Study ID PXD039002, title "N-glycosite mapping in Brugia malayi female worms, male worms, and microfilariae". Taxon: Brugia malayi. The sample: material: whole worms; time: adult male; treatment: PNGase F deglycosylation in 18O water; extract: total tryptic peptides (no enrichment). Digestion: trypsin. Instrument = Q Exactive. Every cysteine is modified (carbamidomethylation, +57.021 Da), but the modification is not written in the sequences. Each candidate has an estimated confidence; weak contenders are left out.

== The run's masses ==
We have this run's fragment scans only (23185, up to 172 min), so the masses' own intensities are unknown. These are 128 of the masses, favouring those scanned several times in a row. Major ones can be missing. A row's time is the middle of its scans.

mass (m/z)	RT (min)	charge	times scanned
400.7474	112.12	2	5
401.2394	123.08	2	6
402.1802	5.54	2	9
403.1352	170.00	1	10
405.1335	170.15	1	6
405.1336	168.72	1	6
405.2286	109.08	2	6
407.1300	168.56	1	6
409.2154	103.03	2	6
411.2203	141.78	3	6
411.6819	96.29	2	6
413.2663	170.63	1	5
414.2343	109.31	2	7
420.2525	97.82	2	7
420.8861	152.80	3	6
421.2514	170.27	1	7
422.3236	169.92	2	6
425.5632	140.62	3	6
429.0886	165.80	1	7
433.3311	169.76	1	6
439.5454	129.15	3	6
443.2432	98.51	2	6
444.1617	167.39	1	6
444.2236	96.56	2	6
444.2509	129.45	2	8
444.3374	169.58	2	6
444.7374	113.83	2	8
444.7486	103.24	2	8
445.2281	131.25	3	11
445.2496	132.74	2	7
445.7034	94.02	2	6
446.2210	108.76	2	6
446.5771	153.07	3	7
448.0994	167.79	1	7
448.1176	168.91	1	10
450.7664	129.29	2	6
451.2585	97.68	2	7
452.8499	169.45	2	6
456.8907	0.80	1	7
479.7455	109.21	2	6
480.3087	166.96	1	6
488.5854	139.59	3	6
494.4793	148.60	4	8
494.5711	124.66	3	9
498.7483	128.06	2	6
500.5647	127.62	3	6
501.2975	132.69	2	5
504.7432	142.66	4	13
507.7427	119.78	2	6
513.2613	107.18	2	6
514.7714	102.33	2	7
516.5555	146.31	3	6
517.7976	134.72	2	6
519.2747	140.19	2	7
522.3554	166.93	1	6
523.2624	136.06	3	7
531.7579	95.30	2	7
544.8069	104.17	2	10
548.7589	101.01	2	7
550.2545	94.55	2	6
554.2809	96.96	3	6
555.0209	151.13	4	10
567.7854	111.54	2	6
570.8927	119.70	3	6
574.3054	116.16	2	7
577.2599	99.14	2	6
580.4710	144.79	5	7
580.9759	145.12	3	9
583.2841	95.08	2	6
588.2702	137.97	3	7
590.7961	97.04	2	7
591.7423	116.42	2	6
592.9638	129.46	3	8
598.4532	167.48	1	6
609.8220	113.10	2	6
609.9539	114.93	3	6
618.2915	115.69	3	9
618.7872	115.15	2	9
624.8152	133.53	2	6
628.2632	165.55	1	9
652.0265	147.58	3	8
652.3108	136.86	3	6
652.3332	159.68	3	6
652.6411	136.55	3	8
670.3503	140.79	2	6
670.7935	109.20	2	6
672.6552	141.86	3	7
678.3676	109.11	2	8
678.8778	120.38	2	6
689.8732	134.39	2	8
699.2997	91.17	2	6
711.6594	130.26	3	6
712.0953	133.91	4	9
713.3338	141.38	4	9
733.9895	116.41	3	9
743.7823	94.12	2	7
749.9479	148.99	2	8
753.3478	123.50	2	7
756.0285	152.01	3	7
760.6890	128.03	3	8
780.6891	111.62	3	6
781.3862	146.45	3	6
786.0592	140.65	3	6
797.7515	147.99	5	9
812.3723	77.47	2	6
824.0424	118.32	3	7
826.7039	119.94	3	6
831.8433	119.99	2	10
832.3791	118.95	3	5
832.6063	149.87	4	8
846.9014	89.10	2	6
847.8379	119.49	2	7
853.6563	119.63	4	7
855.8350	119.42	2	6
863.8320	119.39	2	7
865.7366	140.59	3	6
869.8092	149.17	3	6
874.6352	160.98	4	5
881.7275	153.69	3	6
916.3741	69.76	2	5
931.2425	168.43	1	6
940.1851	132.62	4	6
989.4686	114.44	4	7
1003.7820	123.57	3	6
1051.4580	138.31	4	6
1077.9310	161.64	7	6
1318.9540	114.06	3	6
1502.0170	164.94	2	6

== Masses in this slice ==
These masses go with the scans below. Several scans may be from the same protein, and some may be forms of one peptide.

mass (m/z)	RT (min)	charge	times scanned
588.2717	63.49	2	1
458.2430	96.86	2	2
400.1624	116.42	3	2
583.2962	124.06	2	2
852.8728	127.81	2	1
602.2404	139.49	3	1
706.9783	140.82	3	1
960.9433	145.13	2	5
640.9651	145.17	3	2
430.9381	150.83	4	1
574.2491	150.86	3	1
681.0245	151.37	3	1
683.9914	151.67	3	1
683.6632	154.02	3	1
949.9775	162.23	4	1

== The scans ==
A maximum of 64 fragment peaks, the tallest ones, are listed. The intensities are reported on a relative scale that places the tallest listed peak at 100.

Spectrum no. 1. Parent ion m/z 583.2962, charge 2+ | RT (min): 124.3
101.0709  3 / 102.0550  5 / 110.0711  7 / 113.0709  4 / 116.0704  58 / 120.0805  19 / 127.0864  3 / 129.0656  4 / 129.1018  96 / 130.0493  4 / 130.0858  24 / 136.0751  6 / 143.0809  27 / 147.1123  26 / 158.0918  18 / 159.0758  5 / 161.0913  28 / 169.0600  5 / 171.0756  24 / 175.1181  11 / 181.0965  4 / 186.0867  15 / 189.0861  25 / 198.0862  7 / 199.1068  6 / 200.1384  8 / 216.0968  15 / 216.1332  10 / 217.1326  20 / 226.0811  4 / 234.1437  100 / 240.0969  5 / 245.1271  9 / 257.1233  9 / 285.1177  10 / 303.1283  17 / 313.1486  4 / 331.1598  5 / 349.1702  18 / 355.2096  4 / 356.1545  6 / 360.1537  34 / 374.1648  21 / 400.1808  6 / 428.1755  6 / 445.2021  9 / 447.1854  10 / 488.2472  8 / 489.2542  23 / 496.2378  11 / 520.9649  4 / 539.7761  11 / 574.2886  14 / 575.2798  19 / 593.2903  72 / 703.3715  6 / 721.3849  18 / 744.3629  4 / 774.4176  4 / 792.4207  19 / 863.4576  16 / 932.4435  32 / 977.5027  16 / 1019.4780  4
First choice: STNAAKPFDSK
Posterior probability: 99%
Fragment ions: 147.1123 = y1 +K, 234.1437 = y2 +S, 349.1702 = y3 +D, 496.2378 = y4 +F, 593.2903 = y5 +P, 721.3849 = y6 +K, 792.4207 = y7 +A, 863.4576 = y8 +A, 977.5027 = y9 +N, 489.2542 = y9²⁺, 539.7761 = y10²⁺ +T, 189.0861 = b2 +ST, 303.1283 = b3 +N, 374.1648 = b4 +A, 445.2021 = b5 +A, 932.4435 = b9, 1019.4780 = b10 +S, 129.1018 = y1-H2O, 130.0858 = y1-NH3, 216.1332 = y2-H2O, 331.1598 = y3-H2O, 575.2798 = y5-H2O, 703.3715 = y6-H2O, 774.4176 = y7-H2O, 171.0756 = b2-H2O, 285.1177 = b3-H2O, 356.1545 = b4-H2O, 428.1755 = b5-NH3, 161.0913 = a2, 574.2886 = prec-H2O²⁺, 143.0809 = internal-AA, 158.0918 = internal-NA-CO, 186.0867 = internal-NA, 198.0862 = internal-TN-H2O, 200.1384 = internal-AK, 216.0968 = internal-TN, 217.1326 = internal-PF-CO, 245.1271 = internal-PF, 257.1233 = internal-NAA, 360.1537 = internal-PFD, 447.1854 = internal-PFDS, 488.2472 = internal-KPFD, 120.0805 = imm F

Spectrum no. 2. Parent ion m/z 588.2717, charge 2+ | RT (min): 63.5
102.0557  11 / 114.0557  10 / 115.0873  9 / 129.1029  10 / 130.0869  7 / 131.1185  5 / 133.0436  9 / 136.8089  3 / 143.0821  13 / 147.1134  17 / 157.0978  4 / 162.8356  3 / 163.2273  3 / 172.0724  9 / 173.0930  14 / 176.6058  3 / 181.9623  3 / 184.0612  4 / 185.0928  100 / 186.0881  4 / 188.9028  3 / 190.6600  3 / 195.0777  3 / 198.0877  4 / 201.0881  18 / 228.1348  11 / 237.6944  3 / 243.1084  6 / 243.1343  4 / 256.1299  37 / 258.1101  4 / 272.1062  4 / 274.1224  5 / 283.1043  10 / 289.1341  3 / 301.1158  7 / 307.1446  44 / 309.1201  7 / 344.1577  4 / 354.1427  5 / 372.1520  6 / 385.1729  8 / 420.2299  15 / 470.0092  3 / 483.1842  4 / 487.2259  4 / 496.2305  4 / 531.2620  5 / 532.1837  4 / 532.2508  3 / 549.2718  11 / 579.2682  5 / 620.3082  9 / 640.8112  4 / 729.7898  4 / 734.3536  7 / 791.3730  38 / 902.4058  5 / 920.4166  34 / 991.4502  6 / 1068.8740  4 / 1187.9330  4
First choice: (+42.01)-AAAEGNAELCK
Posterior probability: 99%
Fragment ions: 147.1134 = y1 +K, 307.1446 = y2 +C, 420.2299 = y3 +L, 549.2718 = y4 +E, 620.3082 = y5 +A, 734.3536 = y6 +N, 791.3730 = y7 +G, 920.4166 = y8 +E, 991.4502 = y9 +A, 496.2305 = y9²⁺, 114.0557 = b1 +(+42.01)-A, 185.0928 = b2 +A, 256.1299 = b3 +A, 385.1729 = b4 +E, 129.1029 = y1-H2O, 130.0869 = y1-NH3, 289.1341 = y2-H2O, 531.2620 = y4-H2O, 532.2508 = y4-NH3, 902.4058 = y8-H2O, 487.2259 = y9-H2O²⁺, 157.0978 = a2, 228.1348 = a3, 579.2682 = prec-H2O²⁺, 115.0873 = internal-AA-CO, 143.0821 = internal-AA, 172.0724 = internal-GN, 173.0930 = internal-AE-CO, 186.0881 = internal-NA, 201.0881 = internal-AE, 243.1084 = internal-GNA, 243.1343 = internal-EL, 258.1101 = internal-AEG, 274.1224 = internal-LC, 283.1043 = internal-EGN-H2O, 301.1158 = internal-EGN, 372.1520 = internal-AEGN, 102.0557 = imm E, 133.0436 = imm C(cam)

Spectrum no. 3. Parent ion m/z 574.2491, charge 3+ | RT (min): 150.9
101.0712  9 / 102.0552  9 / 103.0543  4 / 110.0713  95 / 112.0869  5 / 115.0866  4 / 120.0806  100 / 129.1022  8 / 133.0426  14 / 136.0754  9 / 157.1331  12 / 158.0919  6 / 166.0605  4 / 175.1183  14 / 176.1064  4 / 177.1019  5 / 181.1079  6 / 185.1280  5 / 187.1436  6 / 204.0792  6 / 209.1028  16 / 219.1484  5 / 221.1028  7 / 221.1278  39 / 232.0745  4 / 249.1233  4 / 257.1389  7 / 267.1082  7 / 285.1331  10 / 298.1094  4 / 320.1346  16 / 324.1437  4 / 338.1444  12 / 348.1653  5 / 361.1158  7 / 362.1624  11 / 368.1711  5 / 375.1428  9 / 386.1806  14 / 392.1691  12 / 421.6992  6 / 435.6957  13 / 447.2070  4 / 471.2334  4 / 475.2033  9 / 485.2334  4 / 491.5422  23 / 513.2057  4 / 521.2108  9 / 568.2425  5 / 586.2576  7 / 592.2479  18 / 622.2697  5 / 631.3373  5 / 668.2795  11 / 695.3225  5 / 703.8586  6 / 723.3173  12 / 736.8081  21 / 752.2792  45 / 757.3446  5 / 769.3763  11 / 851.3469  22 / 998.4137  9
First choice: TFHAEHFVCAECGR
Posterior probability: 99%
Fragment ions: 175.1183 = y1 +R, 392.1691 = y3 +CG, 521.2108 = y4 +E, 592.2479 = y5 +A, 752.2792 = y6 +C, 851.3469 = y7 +V, 998.4137 = y8 +F, 568.2425 = y9²⁺ +H, 668.2795 = y11²⁺ +AE, 736.8081 = y12²⁺ +H, 491.5422 = y12³⁺, 249.1233 = b2 +TF, 386.1806 = b3 +H, 586.2576 = b5 +AE, 723.3173 = b6 +H, 362.1624 = b6²⁺, 435.6957 = b7²⁺ +F, 485.2334 = b8²⁺ +V, 158.0919 = y1-NH3, 375.1428 = y3-NH3, 368.1711 = b3-H2O, 221.1278 = a2, 695.3225 = a6, 181.1079 = internal-HA-CO, 204.0792 = internal-CA-CO, 209.1028 = internal-HA, 232.0745 = internal-CA, 257.1389 = internal-FH-CO, 267.1082 = internal-EH, 285.1331 = internal-FH, 320.1346 = internal-HAE-H2O, 338.1444 = internal-HAE, 361.1158 = internal-CAE, 475.2033 = internal-HAEH, 102.0552 = imm E, 110.0713 = imm H, 112.0869 = imm R-NH3, 120.0806 = imm F, 133.0426 = imm C(cam)

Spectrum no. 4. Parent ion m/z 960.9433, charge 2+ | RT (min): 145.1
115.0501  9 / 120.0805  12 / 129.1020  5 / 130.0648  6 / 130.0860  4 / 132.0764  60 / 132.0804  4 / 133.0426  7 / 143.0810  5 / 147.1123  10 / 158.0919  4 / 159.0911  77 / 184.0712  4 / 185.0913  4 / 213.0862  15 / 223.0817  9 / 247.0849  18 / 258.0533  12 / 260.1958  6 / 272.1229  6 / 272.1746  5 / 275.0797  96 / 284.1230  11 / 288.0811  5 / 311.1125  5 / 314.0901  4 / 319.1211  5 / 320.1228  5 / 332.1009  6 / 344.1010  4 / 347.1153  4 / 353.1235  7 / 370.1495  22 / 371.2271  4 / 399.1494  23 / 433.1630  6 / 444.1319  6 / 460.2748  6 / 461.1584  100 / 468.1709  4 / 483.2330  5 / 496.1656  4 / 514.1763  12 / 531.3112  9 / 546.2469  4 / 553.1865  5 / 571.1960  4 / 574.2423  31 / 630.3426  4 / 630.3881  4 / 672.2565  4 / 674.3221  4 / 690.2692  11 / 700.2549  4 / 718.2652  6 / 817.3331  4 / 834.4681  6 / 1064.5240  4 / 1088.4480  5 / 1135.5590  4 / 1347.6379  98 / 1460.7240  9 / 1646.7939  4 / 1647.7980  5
First choice: NCWIPDADDGFVAAEIK
Posterior probability: 99%
Fragment ions: 147.1123 = y1 +K, 260.1958 = y2 +I, 460.2748 = y4 +AE, 531.3112 = y5 +A, 834.4681 = y8 +GFV, 1064.5240 = y10 +DD, 1135.5590 = y11 +A, 1347.6379 = y13 +PD, 674.3221 = y13²⁺, 1460.7240 = y14 +I, 1646.7939 = y15 +W, 275.0797 = b2 +NC, 461.1584 = b3 +W, 574.2423 = b4 +I, 129.1020 = y1-H2O, 130.0860 = y1-NH3, 371.2271 = y3-H2O, 258.0533 = b2-NH3, 444.1319 = b3-NH3, 247.0849 = a2, 433.1630 = a3, 546.2469 = a4, 143.0810 = internal-AA, 185.0913 = internal-PD-CO, 213.0862 = internal-PD, 272.1229 = internal-AAE, 284.1230 = internal-PDA, 288.0811 = internal-DDG, 319.1211 = internal-CW-CO, 320.1228 = internal-DGF, 347.1153 = internal-CW, 399.1494 = internal-PDAD, 514.1763 = internal-PDADD, 571.1960 = internal-PDADDG, 120.0805 = imm F, 133.0426 = imm C(cam), 159.0911 = imm W, 1647.7980 = y15+i

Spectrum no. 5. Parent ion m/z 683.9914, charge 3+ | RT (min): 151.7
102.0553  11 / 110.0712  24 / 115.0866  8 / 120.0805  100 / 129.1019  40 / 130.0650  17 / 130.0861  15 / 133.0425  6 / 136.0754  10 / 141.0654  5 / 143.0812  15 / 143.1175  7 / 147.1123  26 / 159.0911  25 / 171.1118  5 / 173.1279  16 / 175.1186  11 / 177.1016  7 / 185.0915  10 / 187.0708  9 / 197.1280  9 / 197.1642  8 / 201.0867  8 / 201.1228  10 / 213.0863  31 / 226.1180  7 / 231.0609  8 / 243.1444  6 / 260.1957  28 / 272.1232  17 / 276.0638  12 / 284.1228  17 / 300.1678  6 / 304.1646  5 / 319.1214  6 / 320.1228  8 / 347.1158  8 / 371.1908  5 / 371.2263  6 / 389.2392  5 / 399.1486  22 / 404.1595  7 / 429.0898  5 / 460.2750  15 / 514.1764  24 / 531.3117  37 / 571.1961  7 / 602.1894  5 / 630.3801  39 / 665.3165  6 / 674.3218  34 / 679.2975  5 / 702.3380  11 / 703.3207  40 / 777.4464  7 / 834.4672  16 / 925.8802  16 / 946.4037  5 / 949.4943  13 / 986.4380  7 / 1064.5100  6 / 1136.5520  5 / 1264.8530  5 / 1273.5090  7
Compared with scan 4, this peptide measures about 129.08 Da heavier. Recurring here: that scan's y1, y2, y4, y5, y8 and y13²⁺. Shifted by that mass: that scan's b2 to 404.1595 (b3 here), b4 to 703.3207 (b5 here).
First choice: KN(+0.98)CWIPDADDGFVAAEIK
Posterior probability: 90%
Fragment ions: 147.1123 = y1 +K, 260.1957 = y2 +I, 389.2392 = y3 +E, 460.2750 = y4 +A, 531.3117 = y5 +A, 630.3801 = y6 +V, 777.4464 = y7 +F, 834.4672 = y8 +G, 949.4943 = y9 +D, 674.3218 = y13²⁺, 404.1595 = b3 +KN(+0.98)C, 703.3207 = b5 +WI, 986.4380 = b8 +PDA, 1273.5090 = b11 +DDG, 129.1019 = y1-H2O, 130.0861 = y1-NH3, 371.2263 = y3-H2O, 665.3165 = y13-H2O²⁺, 226.1180 = b2-H2O, 115.0866 = internal-AA-CO, 143.0812 = internal-AA, 143.1175 = internal-VA-CO, 171.1118 = internal-VA, 185.0915 = internal-PD-CO, 187.0708 = internal-DA, 201.0867 = internal-AE, 213.0863 = internal-PD, 231.0609 = internal-DD, 272.1232 = internal-AAE, 276.0638 = internal-N(+0.98)C, 284.1228 = internal-PDA, 300.1678 = internal-WI, 304.1646 = internal-GFV, 319.1214 = internal-CW-CO, 320.1228 = internal-DGF, 347.1158 = internal-CW, 371.1908 = internal-VAAE, 399.1486 = internal-PDAD, 514.1764 = internal-PDADD, 571.1961 = internal-PDADDG, 102.0553 = imm E, 120.0805 = imm F, 133.0425 = imm C(cam), 159.0911 = imm W

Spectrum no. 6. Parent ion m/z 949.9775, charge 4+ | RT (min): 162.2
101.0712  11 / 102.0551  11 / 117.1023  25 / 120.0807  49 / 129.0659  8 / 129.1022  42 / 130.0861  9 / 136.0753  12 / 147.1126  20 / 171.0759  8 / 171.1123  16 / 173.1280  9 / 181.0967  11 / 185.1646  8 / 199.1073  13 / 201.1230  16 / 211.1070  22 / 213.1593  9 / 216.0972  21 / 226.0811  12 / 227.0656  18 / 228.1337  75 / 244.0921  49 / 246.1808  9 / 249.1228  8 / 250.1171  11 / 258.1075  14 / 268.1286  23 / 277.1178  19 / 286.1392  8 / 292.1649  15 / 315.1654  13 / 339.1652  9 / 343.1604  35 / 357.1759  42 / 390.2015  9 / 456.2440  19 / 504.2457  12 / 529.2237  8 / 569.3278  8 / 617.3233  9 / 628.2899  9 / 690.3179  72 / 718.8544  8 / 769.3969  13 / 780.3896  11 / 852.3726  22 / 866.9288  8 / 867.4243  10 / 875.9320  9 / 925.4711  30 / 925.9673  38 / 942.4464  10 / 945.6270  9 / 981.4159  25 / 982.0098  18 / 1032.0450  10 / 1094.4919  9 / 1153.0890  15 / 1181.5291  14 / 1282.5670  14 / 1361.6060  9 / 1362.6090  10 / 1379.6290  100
First choice: VQEFIYKPSNTEVTNVLVQDIPTSIENDDDFVK
Posterior probability: 99%
Fragment ions: 147.1126 = y1 +K, 246.1808 = y2 +V, 852.3726 = y7, 981.4159 = y8 +E, 1094.4919 = y9 +I, 1181.5291 = y10 +S, 1282.5670 = y11 +T, 1379.6290 = y12 +P, 690.3179 = y12²⁺, 228.1337 = b2 +VQ, 357.1759 = b3 +E, 504.2457 = b4 +F, 617.3233 = b5 +I, 780.3896 = b6 +Y, 718.8544 = b12²⁺, 875.9320 = b15²⁺ +VTN, 925.4711 = b16²⁺ +V, 982.0098 = b17²⁺ +L, 1153.0890 = b20²⁺ +VQD, 129.1022 = y1-H2O, 130.0861 = y1-NH3, 1361.6060 = y12-H2O, 1362.6090 = y12-NH3, 211.1070 = b2-NH3, 339.1652 = b3-H2O, 866.9288 = b15-H2O²⁺, 867.4243 = b15-NH3²⁺, 171.1123 = internal-PT-CO, 173.1280 = internal-VT-CO, 181.0967 = internal-PT-H2O, 185.1646 = internal-VL-CO, 199.1073 = internal-PT, 201.1230 = internal-VT, 213.1593 = internal-VL, 216.0972 = internal-NT, 244.0921 = internal-QD, 249.1228 = internal-EF-CO, 258.1075 = internal-QE, 268.1286 = internal-PTS-H2O, 277.1178 = internal-EF, 286.1392 = internal-PTS, 292.1649 = internal-YK, 315.1654 = internal-VTN, 343.1604 = internal-VQD, 390.2015 = internal-EFI, 456.2440 = internal-LVQD, 529.2237 = internal-PSNTE, 628.2899 = internal-PSNTEV, 101.0712 = imm Q, 102.0551 = imm E, 120.0807 = imm F, 136.0753 = imm Y, 925.9673 = b16²⁺+i

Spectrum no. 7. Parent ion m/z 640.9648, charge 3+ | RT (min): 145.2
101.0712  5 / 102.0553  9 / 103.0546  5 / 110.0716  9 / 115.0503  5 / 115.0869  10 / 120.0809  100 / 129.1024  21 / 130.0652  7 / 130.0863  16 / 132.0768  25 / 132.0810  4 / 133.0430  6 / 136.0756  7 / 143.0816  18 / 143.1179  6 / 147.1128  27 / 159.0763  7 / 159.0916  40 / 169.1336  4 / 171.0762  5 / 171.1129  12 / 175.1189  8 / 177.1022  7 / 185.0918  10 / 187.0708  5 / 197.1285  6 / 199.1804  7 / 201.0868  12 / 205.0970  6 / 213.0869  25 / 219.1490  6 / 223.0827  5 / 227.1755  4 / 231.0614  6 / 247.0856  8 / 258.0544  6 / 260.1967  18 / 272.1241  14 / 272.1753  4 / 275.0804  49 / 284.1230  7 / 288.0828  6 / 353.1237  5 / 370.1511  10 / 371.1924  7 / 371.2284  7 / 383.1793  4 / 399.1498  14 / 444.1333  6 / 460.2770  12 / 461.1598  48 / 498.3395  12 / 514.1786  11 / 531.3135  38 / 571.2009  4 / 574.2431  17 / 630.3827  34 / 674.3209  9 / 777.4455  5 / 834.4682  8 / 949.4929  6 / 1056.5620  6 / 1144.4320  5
Same neutral mass as scan 4, in a different charge state and at about the same time. Shared peaks include scan 4's b3, b4, y1, y2, y4, y5, y8 and y13²⁺.
First choice: NCWIPDADDGFVAAEIK
Posterior probability: 99%
Fragment ions: 147.1128 = y1 +K, 260.1967 = y2 +I, 460.2770 = y4 +AE, 531.3135 = y5 +A, 630.3827 = y6 +V, 777.4455 = y7 +F, 834.4682 = y8 +G, 949.4929 = y9 +D, 674.3209 = y13²⁺, 275.0804 = b2 +NC, 461.1598 = b3 +W, 574.2431 = b4 +I, 1144.4320 = b10, 129.1024 = y1-H2O, 130.0863 = y1-NH3, 371.2284 = y3-H2O, 258.0544 = b2-NH3, 444.1333 = b3-NH3, 247.0856 = a2, 115.0869 = internal-AA-CO, 143.0816 = internal-AA, 143.1179 = internal-VA-CO, 159.0763 = internal-DA-CO, 171.1129 = internal-VA, 177.1022 = internal-GF-CO, 185.0918 = internal-PD-CO, 187.0708 = internal-DA, 201.0868 = internal-AE, 205.0970 = internal-GF, 213.0869 = internal-PD, 231.0614 = internal-DD, 272.1241 = internal-AAE, 284.1230 = internal-PDA, 288.0828 = internal-DDG, 371.1924 = internal-VAAE, 399.1498 = internal-PDAD, 514.1786 = internal-PDADD, 571.2009 = internal-PDADDG, 102.0553 = imm E, 120.0809 = imm F, 133.0430 = imm C(cam), 159.0916 = imm W

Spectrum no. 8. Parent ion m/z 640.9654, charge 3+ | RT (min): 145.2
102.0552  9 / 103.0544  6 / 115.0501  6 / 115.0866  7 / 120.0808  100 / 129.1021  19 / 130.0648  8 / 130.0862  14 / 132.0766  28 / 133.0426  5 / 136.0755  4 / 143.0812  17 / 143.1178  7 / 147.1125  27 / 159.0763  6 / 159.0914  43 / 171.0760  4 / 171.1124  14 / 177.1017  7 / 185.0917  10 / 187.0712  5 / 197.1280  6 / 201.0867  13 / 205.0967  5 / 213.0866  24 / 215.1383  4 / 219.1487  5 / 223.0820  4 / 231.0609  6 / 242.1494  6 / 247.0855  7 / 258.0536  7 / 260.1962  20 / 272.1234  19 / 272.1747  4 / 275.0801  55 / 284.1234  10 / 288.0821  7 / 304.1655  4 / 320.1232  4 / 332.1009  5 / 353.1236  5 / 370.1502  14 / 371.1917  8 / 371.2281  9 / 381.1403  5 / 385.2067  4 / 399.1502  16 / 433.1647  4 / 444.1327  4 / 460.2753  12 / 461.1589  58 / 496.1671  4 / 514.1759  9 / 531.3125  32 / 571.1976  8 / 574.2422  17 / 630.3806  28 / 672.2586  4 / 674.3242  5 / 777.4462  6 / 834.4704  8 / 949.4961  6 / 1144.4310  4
The same precursor as scan 7 and at about the same time. The peaks in common include scan 7's y2, y4, y5, y6, y7, y8, y9 and y13²⁺.
First choice: NCWIPDADDGFVAAEIK
Posterior probability: 99%
Fragment ions: 147.1125 = y1 +K, 260.1962 = y2 +I, 460.2753 = y4 +AE, 531.3125 = y5 +A, 630.3806 = y6 +V, 777.4462 = y7 +F, 834.4704 = y8 +G, 949.4961 = y9 +D, 674.3242 = y13²⁺, 275.0801 = b2 +NC, 461.1589 = b3 +W, 574.2422 = b4 +I, 1144.4310 = b10, 129.1021 = y1-H2O, 130.0862 = y1-NH3, 371.2281 = y3-H2O, 258.0536 = b2-NH3, 444.1327 = b3-NH3, 247.0855 = a2, 433.1647 = a3, 115.0866 = internal-AA-CO, 143.0812 = internal-AA, 143.1178 = internal-VA-CO, 159.0763 = internal-DA-CO, 171.1124 = internal-VA, 177.1017 = internal-GF-CO, 185.0917 = internal-PD-CO, 187.0712 = internal-DA, 201.0867 = internal-AE, 205.0967 = internal-GF, 213.0866 = internal-PD, 231.0609 = internal-DD, 242.1494 = internal-VAA, 272.1234 = internal-AAE, 284.1234 = internal-PDA, 288.0821 = internal-DDG, 304.1655 = internal-GFV, 320.1232 = internal-DGF, 371.1917 = internal-VAAE, 385.2067 = internal-AAEI, 399.1502 = internal-PDAD, 514.1759 = internal-PDADD, 571.1976 = internal-PDADDG, 102.0552 = imm E, 120.0808 = imm F, 133.0426 = imm C(cam), 159.0914 = imm W

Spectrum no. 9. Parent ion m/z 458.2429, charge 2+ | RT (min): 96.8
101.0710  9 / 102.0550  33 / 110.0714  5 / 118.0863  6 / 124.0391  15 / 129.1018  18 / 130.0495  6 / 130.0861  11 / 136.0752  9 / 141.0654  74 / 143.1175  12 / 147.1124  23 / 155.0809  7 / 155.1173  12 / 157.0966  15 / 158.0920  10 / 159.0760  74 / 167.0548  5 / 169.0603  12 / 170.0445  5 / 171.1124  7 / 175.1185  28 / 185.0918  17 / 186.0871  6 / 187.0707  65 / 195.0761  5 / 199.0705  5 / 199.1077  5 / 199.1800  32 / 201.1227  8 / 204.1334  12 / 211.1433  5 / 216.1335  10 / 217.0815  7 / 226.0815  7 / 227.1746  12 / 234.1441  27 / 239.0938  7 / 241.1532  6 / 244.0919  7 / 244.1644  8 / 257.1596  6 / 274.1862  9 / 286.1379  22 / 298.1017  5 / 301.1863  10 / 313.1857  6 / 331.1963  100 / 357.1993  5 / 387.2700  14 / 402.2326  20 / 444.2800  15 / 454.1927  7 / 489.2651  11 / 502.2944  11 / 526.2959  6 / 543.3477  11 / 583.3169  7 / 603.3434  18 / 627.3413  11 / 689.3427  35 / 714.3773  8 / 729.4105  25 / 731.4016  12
First choice: GEGEVIPSK
Posterior probability: 99%
Fragment ions: 147.1124 = y1 +K, 234.1441 = y2 +S, 331.1963 = y3 +P, 444.2800 = y4 +I, 543.3477 = y5 +V, 729.4105 = y7 +GE, 187.0707 = b2 +GE, 244.0919 = b3 +G, 129.1018 = y1-H2O, 130.0861 = y1-NH3, 216.1335 = y2-H2O, 313.1857 = y3-H2O, 169.0603 = b2-H2O, 226.0815 = b3-H2O, 454.1927 = b5-H2O, 159.0760 = a2, 286.1379 = internal-GEV, 102.0550 = imm E

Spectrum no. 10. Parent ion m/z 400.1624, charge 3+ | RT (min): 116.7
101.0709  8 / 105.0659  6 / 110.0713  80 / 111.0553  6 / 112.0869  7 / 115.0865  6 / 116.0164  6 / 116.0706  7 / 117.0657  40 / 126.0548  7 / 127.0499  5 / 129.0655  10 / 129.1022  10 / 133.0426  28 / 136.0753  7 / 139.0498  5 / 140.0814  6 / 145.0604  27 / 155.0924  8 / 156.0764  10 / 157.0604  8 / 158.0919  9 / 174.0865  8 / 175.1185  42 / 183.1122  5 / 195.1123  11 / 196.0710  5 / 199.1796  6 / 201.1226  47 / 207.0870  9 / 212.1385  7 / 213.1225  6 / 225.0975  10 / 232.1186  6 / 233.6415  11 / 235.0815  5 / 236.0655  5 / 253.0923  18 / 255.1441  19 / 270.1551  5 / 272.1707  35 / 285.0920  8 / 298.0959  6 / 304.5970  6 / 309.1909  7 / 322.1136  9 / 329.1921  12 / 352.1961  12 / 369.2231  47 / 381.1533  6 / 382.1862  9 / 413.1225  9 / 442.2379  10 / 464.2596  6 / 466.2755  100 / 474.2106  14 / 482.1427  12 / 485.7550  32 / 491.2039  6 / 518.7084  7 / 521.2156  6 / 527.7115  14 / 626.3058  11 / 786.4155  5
First choice: unassigned

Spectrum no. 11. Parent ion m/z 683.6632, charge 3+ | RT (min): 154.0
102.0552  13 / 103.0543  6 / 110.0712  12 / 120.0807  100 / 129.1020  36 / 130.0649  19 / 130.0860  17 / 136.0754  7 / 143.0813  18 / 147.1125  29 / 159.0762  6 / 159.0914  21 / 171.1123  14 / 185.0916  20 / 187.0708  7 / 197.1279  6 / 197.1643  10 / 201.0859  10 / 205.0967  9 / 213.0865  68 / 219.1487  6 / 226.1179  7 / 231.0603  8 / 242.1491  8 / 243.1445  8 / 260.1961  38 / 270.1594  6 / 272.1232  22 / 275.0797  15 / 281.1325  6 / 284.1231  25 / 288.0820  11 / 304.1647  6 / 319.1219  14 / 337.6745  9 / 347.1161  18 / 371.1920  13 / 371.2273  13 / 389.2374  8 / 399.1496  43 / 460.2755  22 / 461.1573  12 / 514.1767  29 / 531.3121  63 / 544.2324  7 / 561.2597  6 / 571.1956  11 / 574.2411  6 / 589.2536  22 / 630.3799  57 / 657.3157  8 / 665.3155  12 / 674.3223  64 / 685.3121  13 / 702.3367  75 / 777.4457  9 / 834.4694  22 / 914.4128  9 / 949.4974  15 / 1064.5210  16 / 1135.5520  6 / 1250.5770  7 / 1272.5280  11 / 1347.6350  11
Against scan 5, this peptide measures about 0.98 Da lighter. Recurring here: that scan's y3, y4, y5, y6, y7, y8, y9 and y13²⁺. Shifted by that mass: scan 5's b5 to 702.3367, b11 to 1272.5280.
First choice: KNCWIPDADDGFVAAEIK
Posterior probability: 99%
Fragment ions: 147.1125 = y1 +K, 260.1961 = y2 +I, 389.2374 = y3 +E, 460.2755 = y4 +A, 531.3121 = y5 +A, 630.3799 = y6 +V, 777.4457 = y7 +F, 834.4694 = y8 +G, 949.4974 = y9 +D, 1064.5210 = y10 +D, 1135.5520 = y11 +A, 1250.5770 = y12 +D, 1347.6350 = y13 +P, 674.3223 = y13²⁺, 243.1445 = b2 +KN, 589.2536 = b4 +CW, 702.3367 = b5 +I, 914.4128 = b7 +PD, 1272.5280 = b11, 129.1020 = y1-H2O, 130.0860 = y1-NH3, 371.2273 = y3-H2O, 665.3155 = y13-H2O²⁺, 226.1179 = b2-NH3, 685.3121 = b5-NH3, 561.2597 = a4, 143.0813 = internal-AA, 159.0762 = internal-DA-CO, 171.1123 = internal-VA, 185.0916 = internal-PD-CO, 187.0708 = internal-DA, 201.0859 = internal-AE, 205.0967 = internal-GF, 213.0865 = internal-PD, 231.0603 = internal-DD, 242.1491 = internal-VAA, 272.1232 = internal-AAE, 275.0797 = internal-NC, 284.1231 = internal-PDA, 288.0820 = internal-DDG, 304.1647 = internal-GFV, 319.1219 = internal-CW-CO, 347.1161 = internal-CW, 371.1920 = internal-VAAE, 399.1496 = internal-PDAD, 461.1573 = internal-NCW, 514.1767 = internal-PDADD, 571.1956 = internal-PDADDG, 574.2411 = internal-NCWI, 102.0552 = imm E, 120.0807 = imm F, 159.0914 = imm W

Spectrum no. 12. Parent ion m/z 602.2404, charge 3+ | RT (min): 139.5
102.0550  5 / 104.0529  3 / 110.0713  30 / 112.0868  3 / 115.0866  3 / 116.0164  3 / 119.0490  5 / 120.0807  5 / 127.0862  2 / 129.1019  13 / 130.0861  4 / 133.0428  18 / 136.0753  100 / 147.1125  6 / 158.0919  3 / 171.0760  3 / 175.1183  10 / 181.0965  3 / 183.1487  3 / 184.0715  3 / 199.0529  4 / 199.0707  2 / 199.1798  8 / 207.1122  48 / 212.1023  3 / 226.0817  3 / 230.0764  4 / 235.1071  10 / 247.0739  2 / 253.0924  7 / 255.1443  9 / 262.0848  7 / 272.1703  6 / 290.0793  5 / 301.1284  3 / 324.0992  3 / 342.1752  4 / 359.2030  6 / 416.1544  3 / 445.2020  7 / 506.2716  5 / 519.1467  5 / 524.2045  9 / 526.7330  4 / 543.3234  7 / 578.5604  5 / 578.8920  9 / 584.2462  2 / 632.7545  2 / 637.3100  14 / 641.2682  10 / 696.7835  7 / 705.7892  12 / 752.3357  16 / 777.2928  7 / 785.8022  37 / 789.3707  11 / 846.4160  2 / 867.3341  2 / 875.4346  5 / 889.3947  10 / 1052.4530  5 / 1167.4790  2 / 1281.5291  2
First choice: AYCENDYHDMFSPR
Posterior probability: 99%
Fragment ions: 175.1183 = y1 +R, 272.1703 = y2 +P, 359.2030 = y3 +S, 506.2716 = y4 +F, 637.3100 = y5 +M, 752.3357 = y6 +D, 889.3947 = y7 +H, 445.2020 = y7²⁺, 1052.4530 = y8 +Y, 526.7330 = y8²⁺, 1167.4790 = y9 +D, 584.2462 = y9²⁺, 1281.5291 = y10 +N, 641.2682 = y10²⁺, 705.7892 = y11²⁺ +E, 785.8022 = y12²⁺ +C, 524.2045 = y12³⁺, 867.3341 = y13²⁺ +Y, 578.5604 = y13³⁺, 235.1071 = b2 +AY, 158.0919 = y1-NH3, 255.1443 = y2-NH3, 342.1752 = y3-NH3, 632.7545 = y10-NH3²⁺, 696.7835 = y11-H2O²⁺, 777.2928 = y12-NH3²⁺, 207.1122 = a2, 230.0764 = internal-ND, 247.0739 = internal-DM, 253.0924 = internal-HD, 262.0848 = internal-CE-CO, 290.0793 = internal-CE, 301.1284 = internal-YH, 324.0992 = internal-YC, 416.1544 = internal-DYH, 519.1467 = internal-CEND, 102.0550 = imm E, 104.0529 = imm M, 110.0713 = imm H, 112.0868 = imm R-NH3, 120.0807 = imm F, 133.0428 = imm C(cam), 136.0753 = imm Y, 578.8920 = y13³⁺+i

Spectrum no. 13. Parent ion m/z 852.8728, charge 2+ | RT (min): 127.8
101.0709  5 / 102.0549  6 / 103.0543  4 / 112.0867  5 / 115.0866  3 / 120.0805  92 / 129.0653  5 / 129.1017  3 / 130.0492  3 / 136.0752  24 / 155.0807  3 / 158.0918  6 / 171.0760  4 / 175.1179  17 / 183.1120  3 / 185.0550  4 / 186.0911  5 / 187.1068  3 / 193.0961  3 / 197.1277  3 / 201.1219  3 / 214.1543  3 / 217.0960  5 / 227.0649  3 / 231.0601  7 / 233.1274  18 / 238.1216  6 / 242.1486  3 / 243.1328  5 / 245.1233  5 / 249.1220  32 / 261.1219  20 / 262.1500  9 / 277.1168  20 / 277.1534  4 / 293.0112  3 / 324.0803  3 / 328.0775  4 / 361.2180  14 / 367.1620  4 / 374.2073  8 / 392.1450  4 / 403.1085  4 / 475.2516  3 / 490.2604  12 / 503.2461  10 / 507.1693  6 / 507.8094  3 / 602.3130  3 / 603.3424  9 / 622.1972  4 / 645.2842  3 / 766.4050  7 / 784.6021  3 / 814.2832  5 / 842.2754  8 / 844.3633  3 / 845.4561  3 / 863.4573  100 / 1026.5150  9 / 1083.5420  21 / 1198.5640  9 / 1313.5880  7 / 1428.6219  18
First choice: FEDDDGYPYLEVSR
Posterior probability: 99%
Fragment ions: 175.1179 = y1 +R, 262.1500 = y2 +S, 361.2180 = y3 +V, 490.2604 = y4 +E, 603.3424 = y5 +L, 766.4050 = y6 +Y, 863.4573 = y7 +P, 1026.5150 = y8 +Y, 1083.5420 = y9 +G, 1198.5640 = y10 +D, 1313.5880 = y11 +D, 1428.6219 = y12 +D, 277.1168 = b2 +FE, 392.1450 = b3 +D, 507.1693 = b4 +D, 622.1972 = b5 +D, 842.2754 = b7 +GY, 158.0918 = y1-NH3, 245.1233 = y2-NH3, 845.4561 = y7-H2O, 249.1220 = a2, 814.2832 = a7, 844.3633 = prec-NH3²⁺, 187.1068 = internal-VS, 231.0601 = internal-DD, 233.1274 = internal-YP-CO, 243.1328 = internal-LE, 261.1219 = internal-YP, 277.1534 = internal-YL, 374.2073 = internal-PYL, 403.1085 = internal-DDDG, 503.2461 = internal-PYLE, 602.3130 = internal-PYLEV, 102.0549 = imm E, 112.0867 = imm R-NH3, 120.0805 = imm F, 136.0752 = imm Y

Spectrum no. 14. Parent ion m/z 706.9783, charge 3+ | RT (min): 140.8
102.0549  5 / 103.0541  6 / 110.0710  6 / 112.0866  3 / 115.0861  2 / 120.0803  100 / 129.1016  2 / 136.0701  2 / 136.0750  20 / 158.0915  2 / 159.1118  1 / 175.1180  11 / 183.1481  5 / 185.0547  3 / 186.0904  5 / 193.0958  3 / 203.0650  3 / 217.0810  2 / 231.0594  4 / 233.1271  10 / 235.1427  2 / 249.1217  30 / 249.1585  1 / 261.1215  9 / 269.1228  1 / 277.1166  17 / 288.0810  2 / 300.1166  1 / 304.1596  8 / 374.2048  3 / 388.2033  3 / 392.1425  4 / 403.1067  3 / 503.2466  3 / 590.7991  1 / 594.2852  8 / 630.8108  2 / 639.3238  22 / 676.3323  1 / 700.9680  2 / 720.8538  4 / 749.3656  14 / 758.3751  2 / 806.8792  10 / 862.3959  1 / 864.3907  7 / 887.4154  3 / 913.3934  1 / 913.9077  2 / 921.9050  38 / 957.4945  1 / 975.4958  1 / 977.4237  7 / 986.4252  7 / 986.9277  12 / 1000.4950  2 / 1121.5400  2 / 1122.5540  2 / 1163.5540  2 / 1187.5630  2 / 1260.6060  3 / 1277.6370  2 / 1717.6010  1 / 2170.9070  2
Relative to scan 13, the neutral mass is about 414.18 Da heavier. Recurring here: that scan's b2, b3 and y1. Shifted by that mass: scan 13's y2 to 676.3323 (y5 here), y7 to 1277.6370 (y10 here).
First choice: FEDDDGYPYLEVSREER
Posterior probability: 99%
Fragment ions: 175.1180 = y1 +R, 304.1596 = y2 +E, 676.3323 = y5 +SRE, 388.2033 = y6²⁺ +V, 590.7991 = y9²⁺ +YLE, 1277.6370 = y10 +P, 639.3238 = y10²⁺, 720.8538 = y11²⁺ +Y, 749.3656 = y12²⁺ +G, 806.8792 = y13²⁺ +D, 864.3907 = y14²⁺ +D, 921.9050 = y15²⁺ +D, 986.4252 = y16²⁺ +E, 277.1166 = b2 +FE, 392.1425 = b3 +D, 158.0915 = y1-NH3, 758.3751 = y6-NH3, 887.4154 = y7-NH3, 1000.4950 = y8-NH3, 1163.5540 = y9-NH3, 1260.6060 = y10-NH3, 630.8108 = y10-NH3²⁺, 913.3934 = y15-NH3²⁺, 977.4237 = y16-H2O²⁺, 249.1217 = a2, 700.9680 = prec-H2O³⁺, 203.0650 = internal-DD-CO, 231.0594 = internal-DD, 233.1271 = internal-YP-CO, 261.1215 = internal-YP, 288.0810 = internal-DDG, 374.2048 = internal-PYL, 403.1067 = internal-DDDG, 503.2466 = internal-PYLE, 102.0549 = imm E, 112.0866 = imm R-NH3, 120.0803 = imm F, 136.0750 = imm Y, 986.9277 = y16²⁺+i

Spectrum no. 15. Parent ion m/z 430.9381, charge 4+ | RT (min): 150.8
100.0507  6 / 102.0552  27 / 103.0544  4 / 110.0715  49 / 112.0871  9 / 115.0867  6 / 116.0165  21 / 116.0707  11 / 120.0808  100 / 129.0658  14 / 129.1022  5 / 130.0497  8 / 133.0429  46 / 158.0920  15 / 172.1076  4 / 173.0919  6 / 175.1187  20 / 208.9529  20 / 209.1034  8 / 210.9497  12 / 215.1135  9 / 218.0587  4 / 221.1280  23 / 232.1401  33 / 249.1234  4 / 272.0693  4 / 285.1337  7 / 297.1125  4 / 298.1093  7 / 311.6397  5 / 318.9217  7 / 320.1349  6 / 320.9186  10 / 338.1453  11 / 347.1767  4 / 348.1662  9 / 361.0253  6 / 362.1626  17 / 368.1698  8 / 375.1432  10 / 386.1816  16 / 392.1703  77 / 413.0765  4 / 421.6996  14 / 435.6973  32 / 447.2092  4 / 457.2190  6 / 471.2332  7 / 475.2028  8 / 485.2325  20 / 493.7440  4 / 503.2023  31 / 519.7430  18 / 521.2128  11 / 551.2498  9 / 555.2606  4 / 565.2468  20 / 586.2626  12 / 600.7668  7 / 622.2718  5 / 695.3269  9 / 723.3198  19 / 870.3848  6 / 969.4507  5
The same neutral mass as scan 3, at another charge and at about the same time. Shared peaks include that scan's b5, b6, b6²⁺, b7²⁺, b8²⁺, y1, y3 and y4.
First choice: TFHAEHFVCAECGR
Posterior probability: 99%
Fragment ions: 175.1187 = y1 +R, 232.1401 = y2 +G, 392.1703 = y3 +C, 521.2128 = y4 +E, 249.1234 = b2 +TF, 386.1816 = b3 +H, 457.2190 = b4 +A, 586.2626 = b5 +E, 723.3198 = b6 +H, 362.1626 = b6²⁺, 870.3848 = b7 +F, 435.6973 = b7²⁺, 969.4507 = b8 +V, 485.2325 = b8²⁺, 565.2468 = b9²⁺ +C, 600.7668 = b10²⁺ +A, 158.0920 = y1-NH3, 215.1135 = y2-NH3, 375.1432 = y3-NH3, 503.2023 = y4-H2O, 368.1698 = b3-H2O, 221.1280 = a2, 695.3269 = a6, 209.1034 = internal-HA, 218.0587 = internal-CG, 285.1337 = internal-FH, 320.1349 = internal-HAE-H2O, 338.1453 = internal-HAE, 475.2028 = internal-HAEH, 102.0552 = imm E, 110.0715 = imm H, 112.0871 = imm R-NH3, 120.0808 = imm F, 133.0429 = imm C(cam)

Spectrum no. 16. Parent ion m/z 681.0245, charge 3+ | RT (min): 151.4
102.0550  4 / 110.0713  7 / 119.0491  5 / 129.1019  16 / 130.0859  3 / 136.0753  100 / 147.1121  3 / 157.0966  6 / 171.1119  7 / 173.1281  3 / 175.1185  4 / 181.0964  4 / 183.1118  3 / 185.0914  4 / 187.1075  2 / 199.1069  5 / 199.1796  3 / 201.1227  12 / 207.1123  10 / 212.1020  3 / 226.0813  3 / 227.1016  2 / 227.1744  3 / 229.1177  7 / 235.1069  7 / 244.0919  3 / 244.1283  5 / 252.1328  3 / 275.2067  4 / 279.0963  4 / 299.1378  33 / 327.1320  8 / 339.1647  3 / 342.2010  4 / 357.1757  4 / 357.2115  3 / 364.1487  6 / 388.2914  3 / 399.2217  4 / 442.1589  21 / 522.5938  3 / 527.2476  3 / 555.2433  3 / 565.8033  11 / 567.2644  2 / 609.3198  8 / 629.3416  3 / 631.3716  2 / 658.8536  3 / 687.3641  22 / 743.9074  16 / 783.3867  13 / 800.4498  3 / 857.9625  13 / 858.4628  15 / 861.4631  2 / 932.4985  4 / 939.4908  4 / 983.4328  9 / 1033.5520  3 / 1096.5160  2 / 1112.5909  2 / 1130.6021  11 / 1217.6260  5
First choice: YYDILGVSPTATENELKK
Posterior probability: 99%
Fragment ions: 147.1121 = y1 +K, 275.2067 = y2 +K, 388.2914 = y3 +L, 631.3716 = y5 +NE, 861.4631 = y7 +TE, 932.4985 = y8 +A, 1033.5520 = y9 +T, 1130.6021 = y10 +P, 565.8033 = y10²⁺, 1217.6260 = y11 +S, 609.3198 = y11²⁺, 658.8536 = y12²⁺ +V, 687.3641 = y13²⁺ +G, 743.9074 = y14²⁺ +L, 800.4498 = y15²⁺ +I, 857.9625 = y16²⁺ +D, 939.4908 = y17²⁺ +Y, 327.1320 = b2 +YY, 442.1589 = b3 +D, 555.2433 = b4 +I, 129.1019 = y1-H2O, 130.0859 = y1-NH3, 1112.5909 = y10-H2O, 299.1378 = a2, 527.2476 = a4, 157.0966 = internal-GV, 171.1119 = internal-LG, 181.0964 = internal-PT-H2O, 185.0914 = internal-SP, 187.1075 = internal-VS, 199.1069 = internal-PT, 199.1796 = internal-IL-CO, 201.1227 = internal-DI-CO, 226.0813 = internal-EN-H2O, 227.1744 = internal-IL, 229.1177 = internal-DI, 244.0919 = internal-EN, 244.1283 = internal-GVS, 279.0963 = internal-YD, 339.1647 = internal-NEL-H2O, 342.2010 = internal-DIL, 357.1757 = internal-NEL, 357.2115 = internal-LGVS, 399.2217 = internal-DILG, 102.0550 = imm E, 136.0753 = imm Y, 858.4628 = y16²⁺+i

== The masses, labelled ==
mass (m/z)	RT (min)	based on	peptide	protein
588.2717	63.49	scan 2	(+42.01)-AAAEGNAELCK	Bma-myo-3
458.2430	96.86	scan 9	GEGEVIPSK	bma-dnj-12
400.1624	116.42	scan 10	not assigned	-
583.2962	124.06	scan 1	STNAAKPFDSK	Bma-myo-3
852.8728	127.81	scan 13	FEDDDGYPYLEVSR	Bma-myo-3
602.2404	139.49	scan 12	AYCENDYHDMFSPR	Bma-pxl-1
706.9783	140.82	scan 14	FEDDDGYPYLEVSREER	Bma-myo-3
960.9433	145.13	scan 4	NCWIPDADDGFVAAEIK	Bma-myo-3
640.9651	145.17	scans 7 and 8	NCWIPDADDGFVAAEIK	Bma-myo-3
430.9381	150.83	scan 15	TFHAEHFVCAECGR	Bma-pxl-1
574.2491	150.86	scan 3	TFHAEHFVCAECGR	Bma-pxl-1
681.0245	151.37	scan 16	YYDILGVSPTATENELKK	bma-dnj-12
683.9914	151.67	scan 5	KN(+0.98)CWIPDADDGFVAAEIK	Bma-myo-3
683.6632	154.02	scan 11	KNCWIPDADDGFVAAEIK	Bma-myo-3
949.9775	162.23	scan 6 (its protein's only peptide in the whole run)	VQEFIYKPSNTEVTNVLVQDIPTSIENDDDFVK	bma-cpna-1 (rests on one peptide)

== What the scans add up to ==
- Scans 1, 2, 4, 5, 7, 8, 11, 13 and 14: 6 peptides of BMA-MYO-3 (Bma-myo-3, A0A1P6BIP7). These scans cover residues 2-58 of its 1965 residues.
- Scans 3, 12 and 15: 2 peptides of BMA-PXL-1, isoform d (Bma-pxl-1, A0A0K0J619). These scans cover residues 214-227 and 246-259 of its 402 residues.
- Scans 9 and 16: 2 peptides of BMA-DNJ-12 (bma-dnj-12, A0A0K0JCH0). These scans cover residues 7-24 and 184-192 of its 390 residues.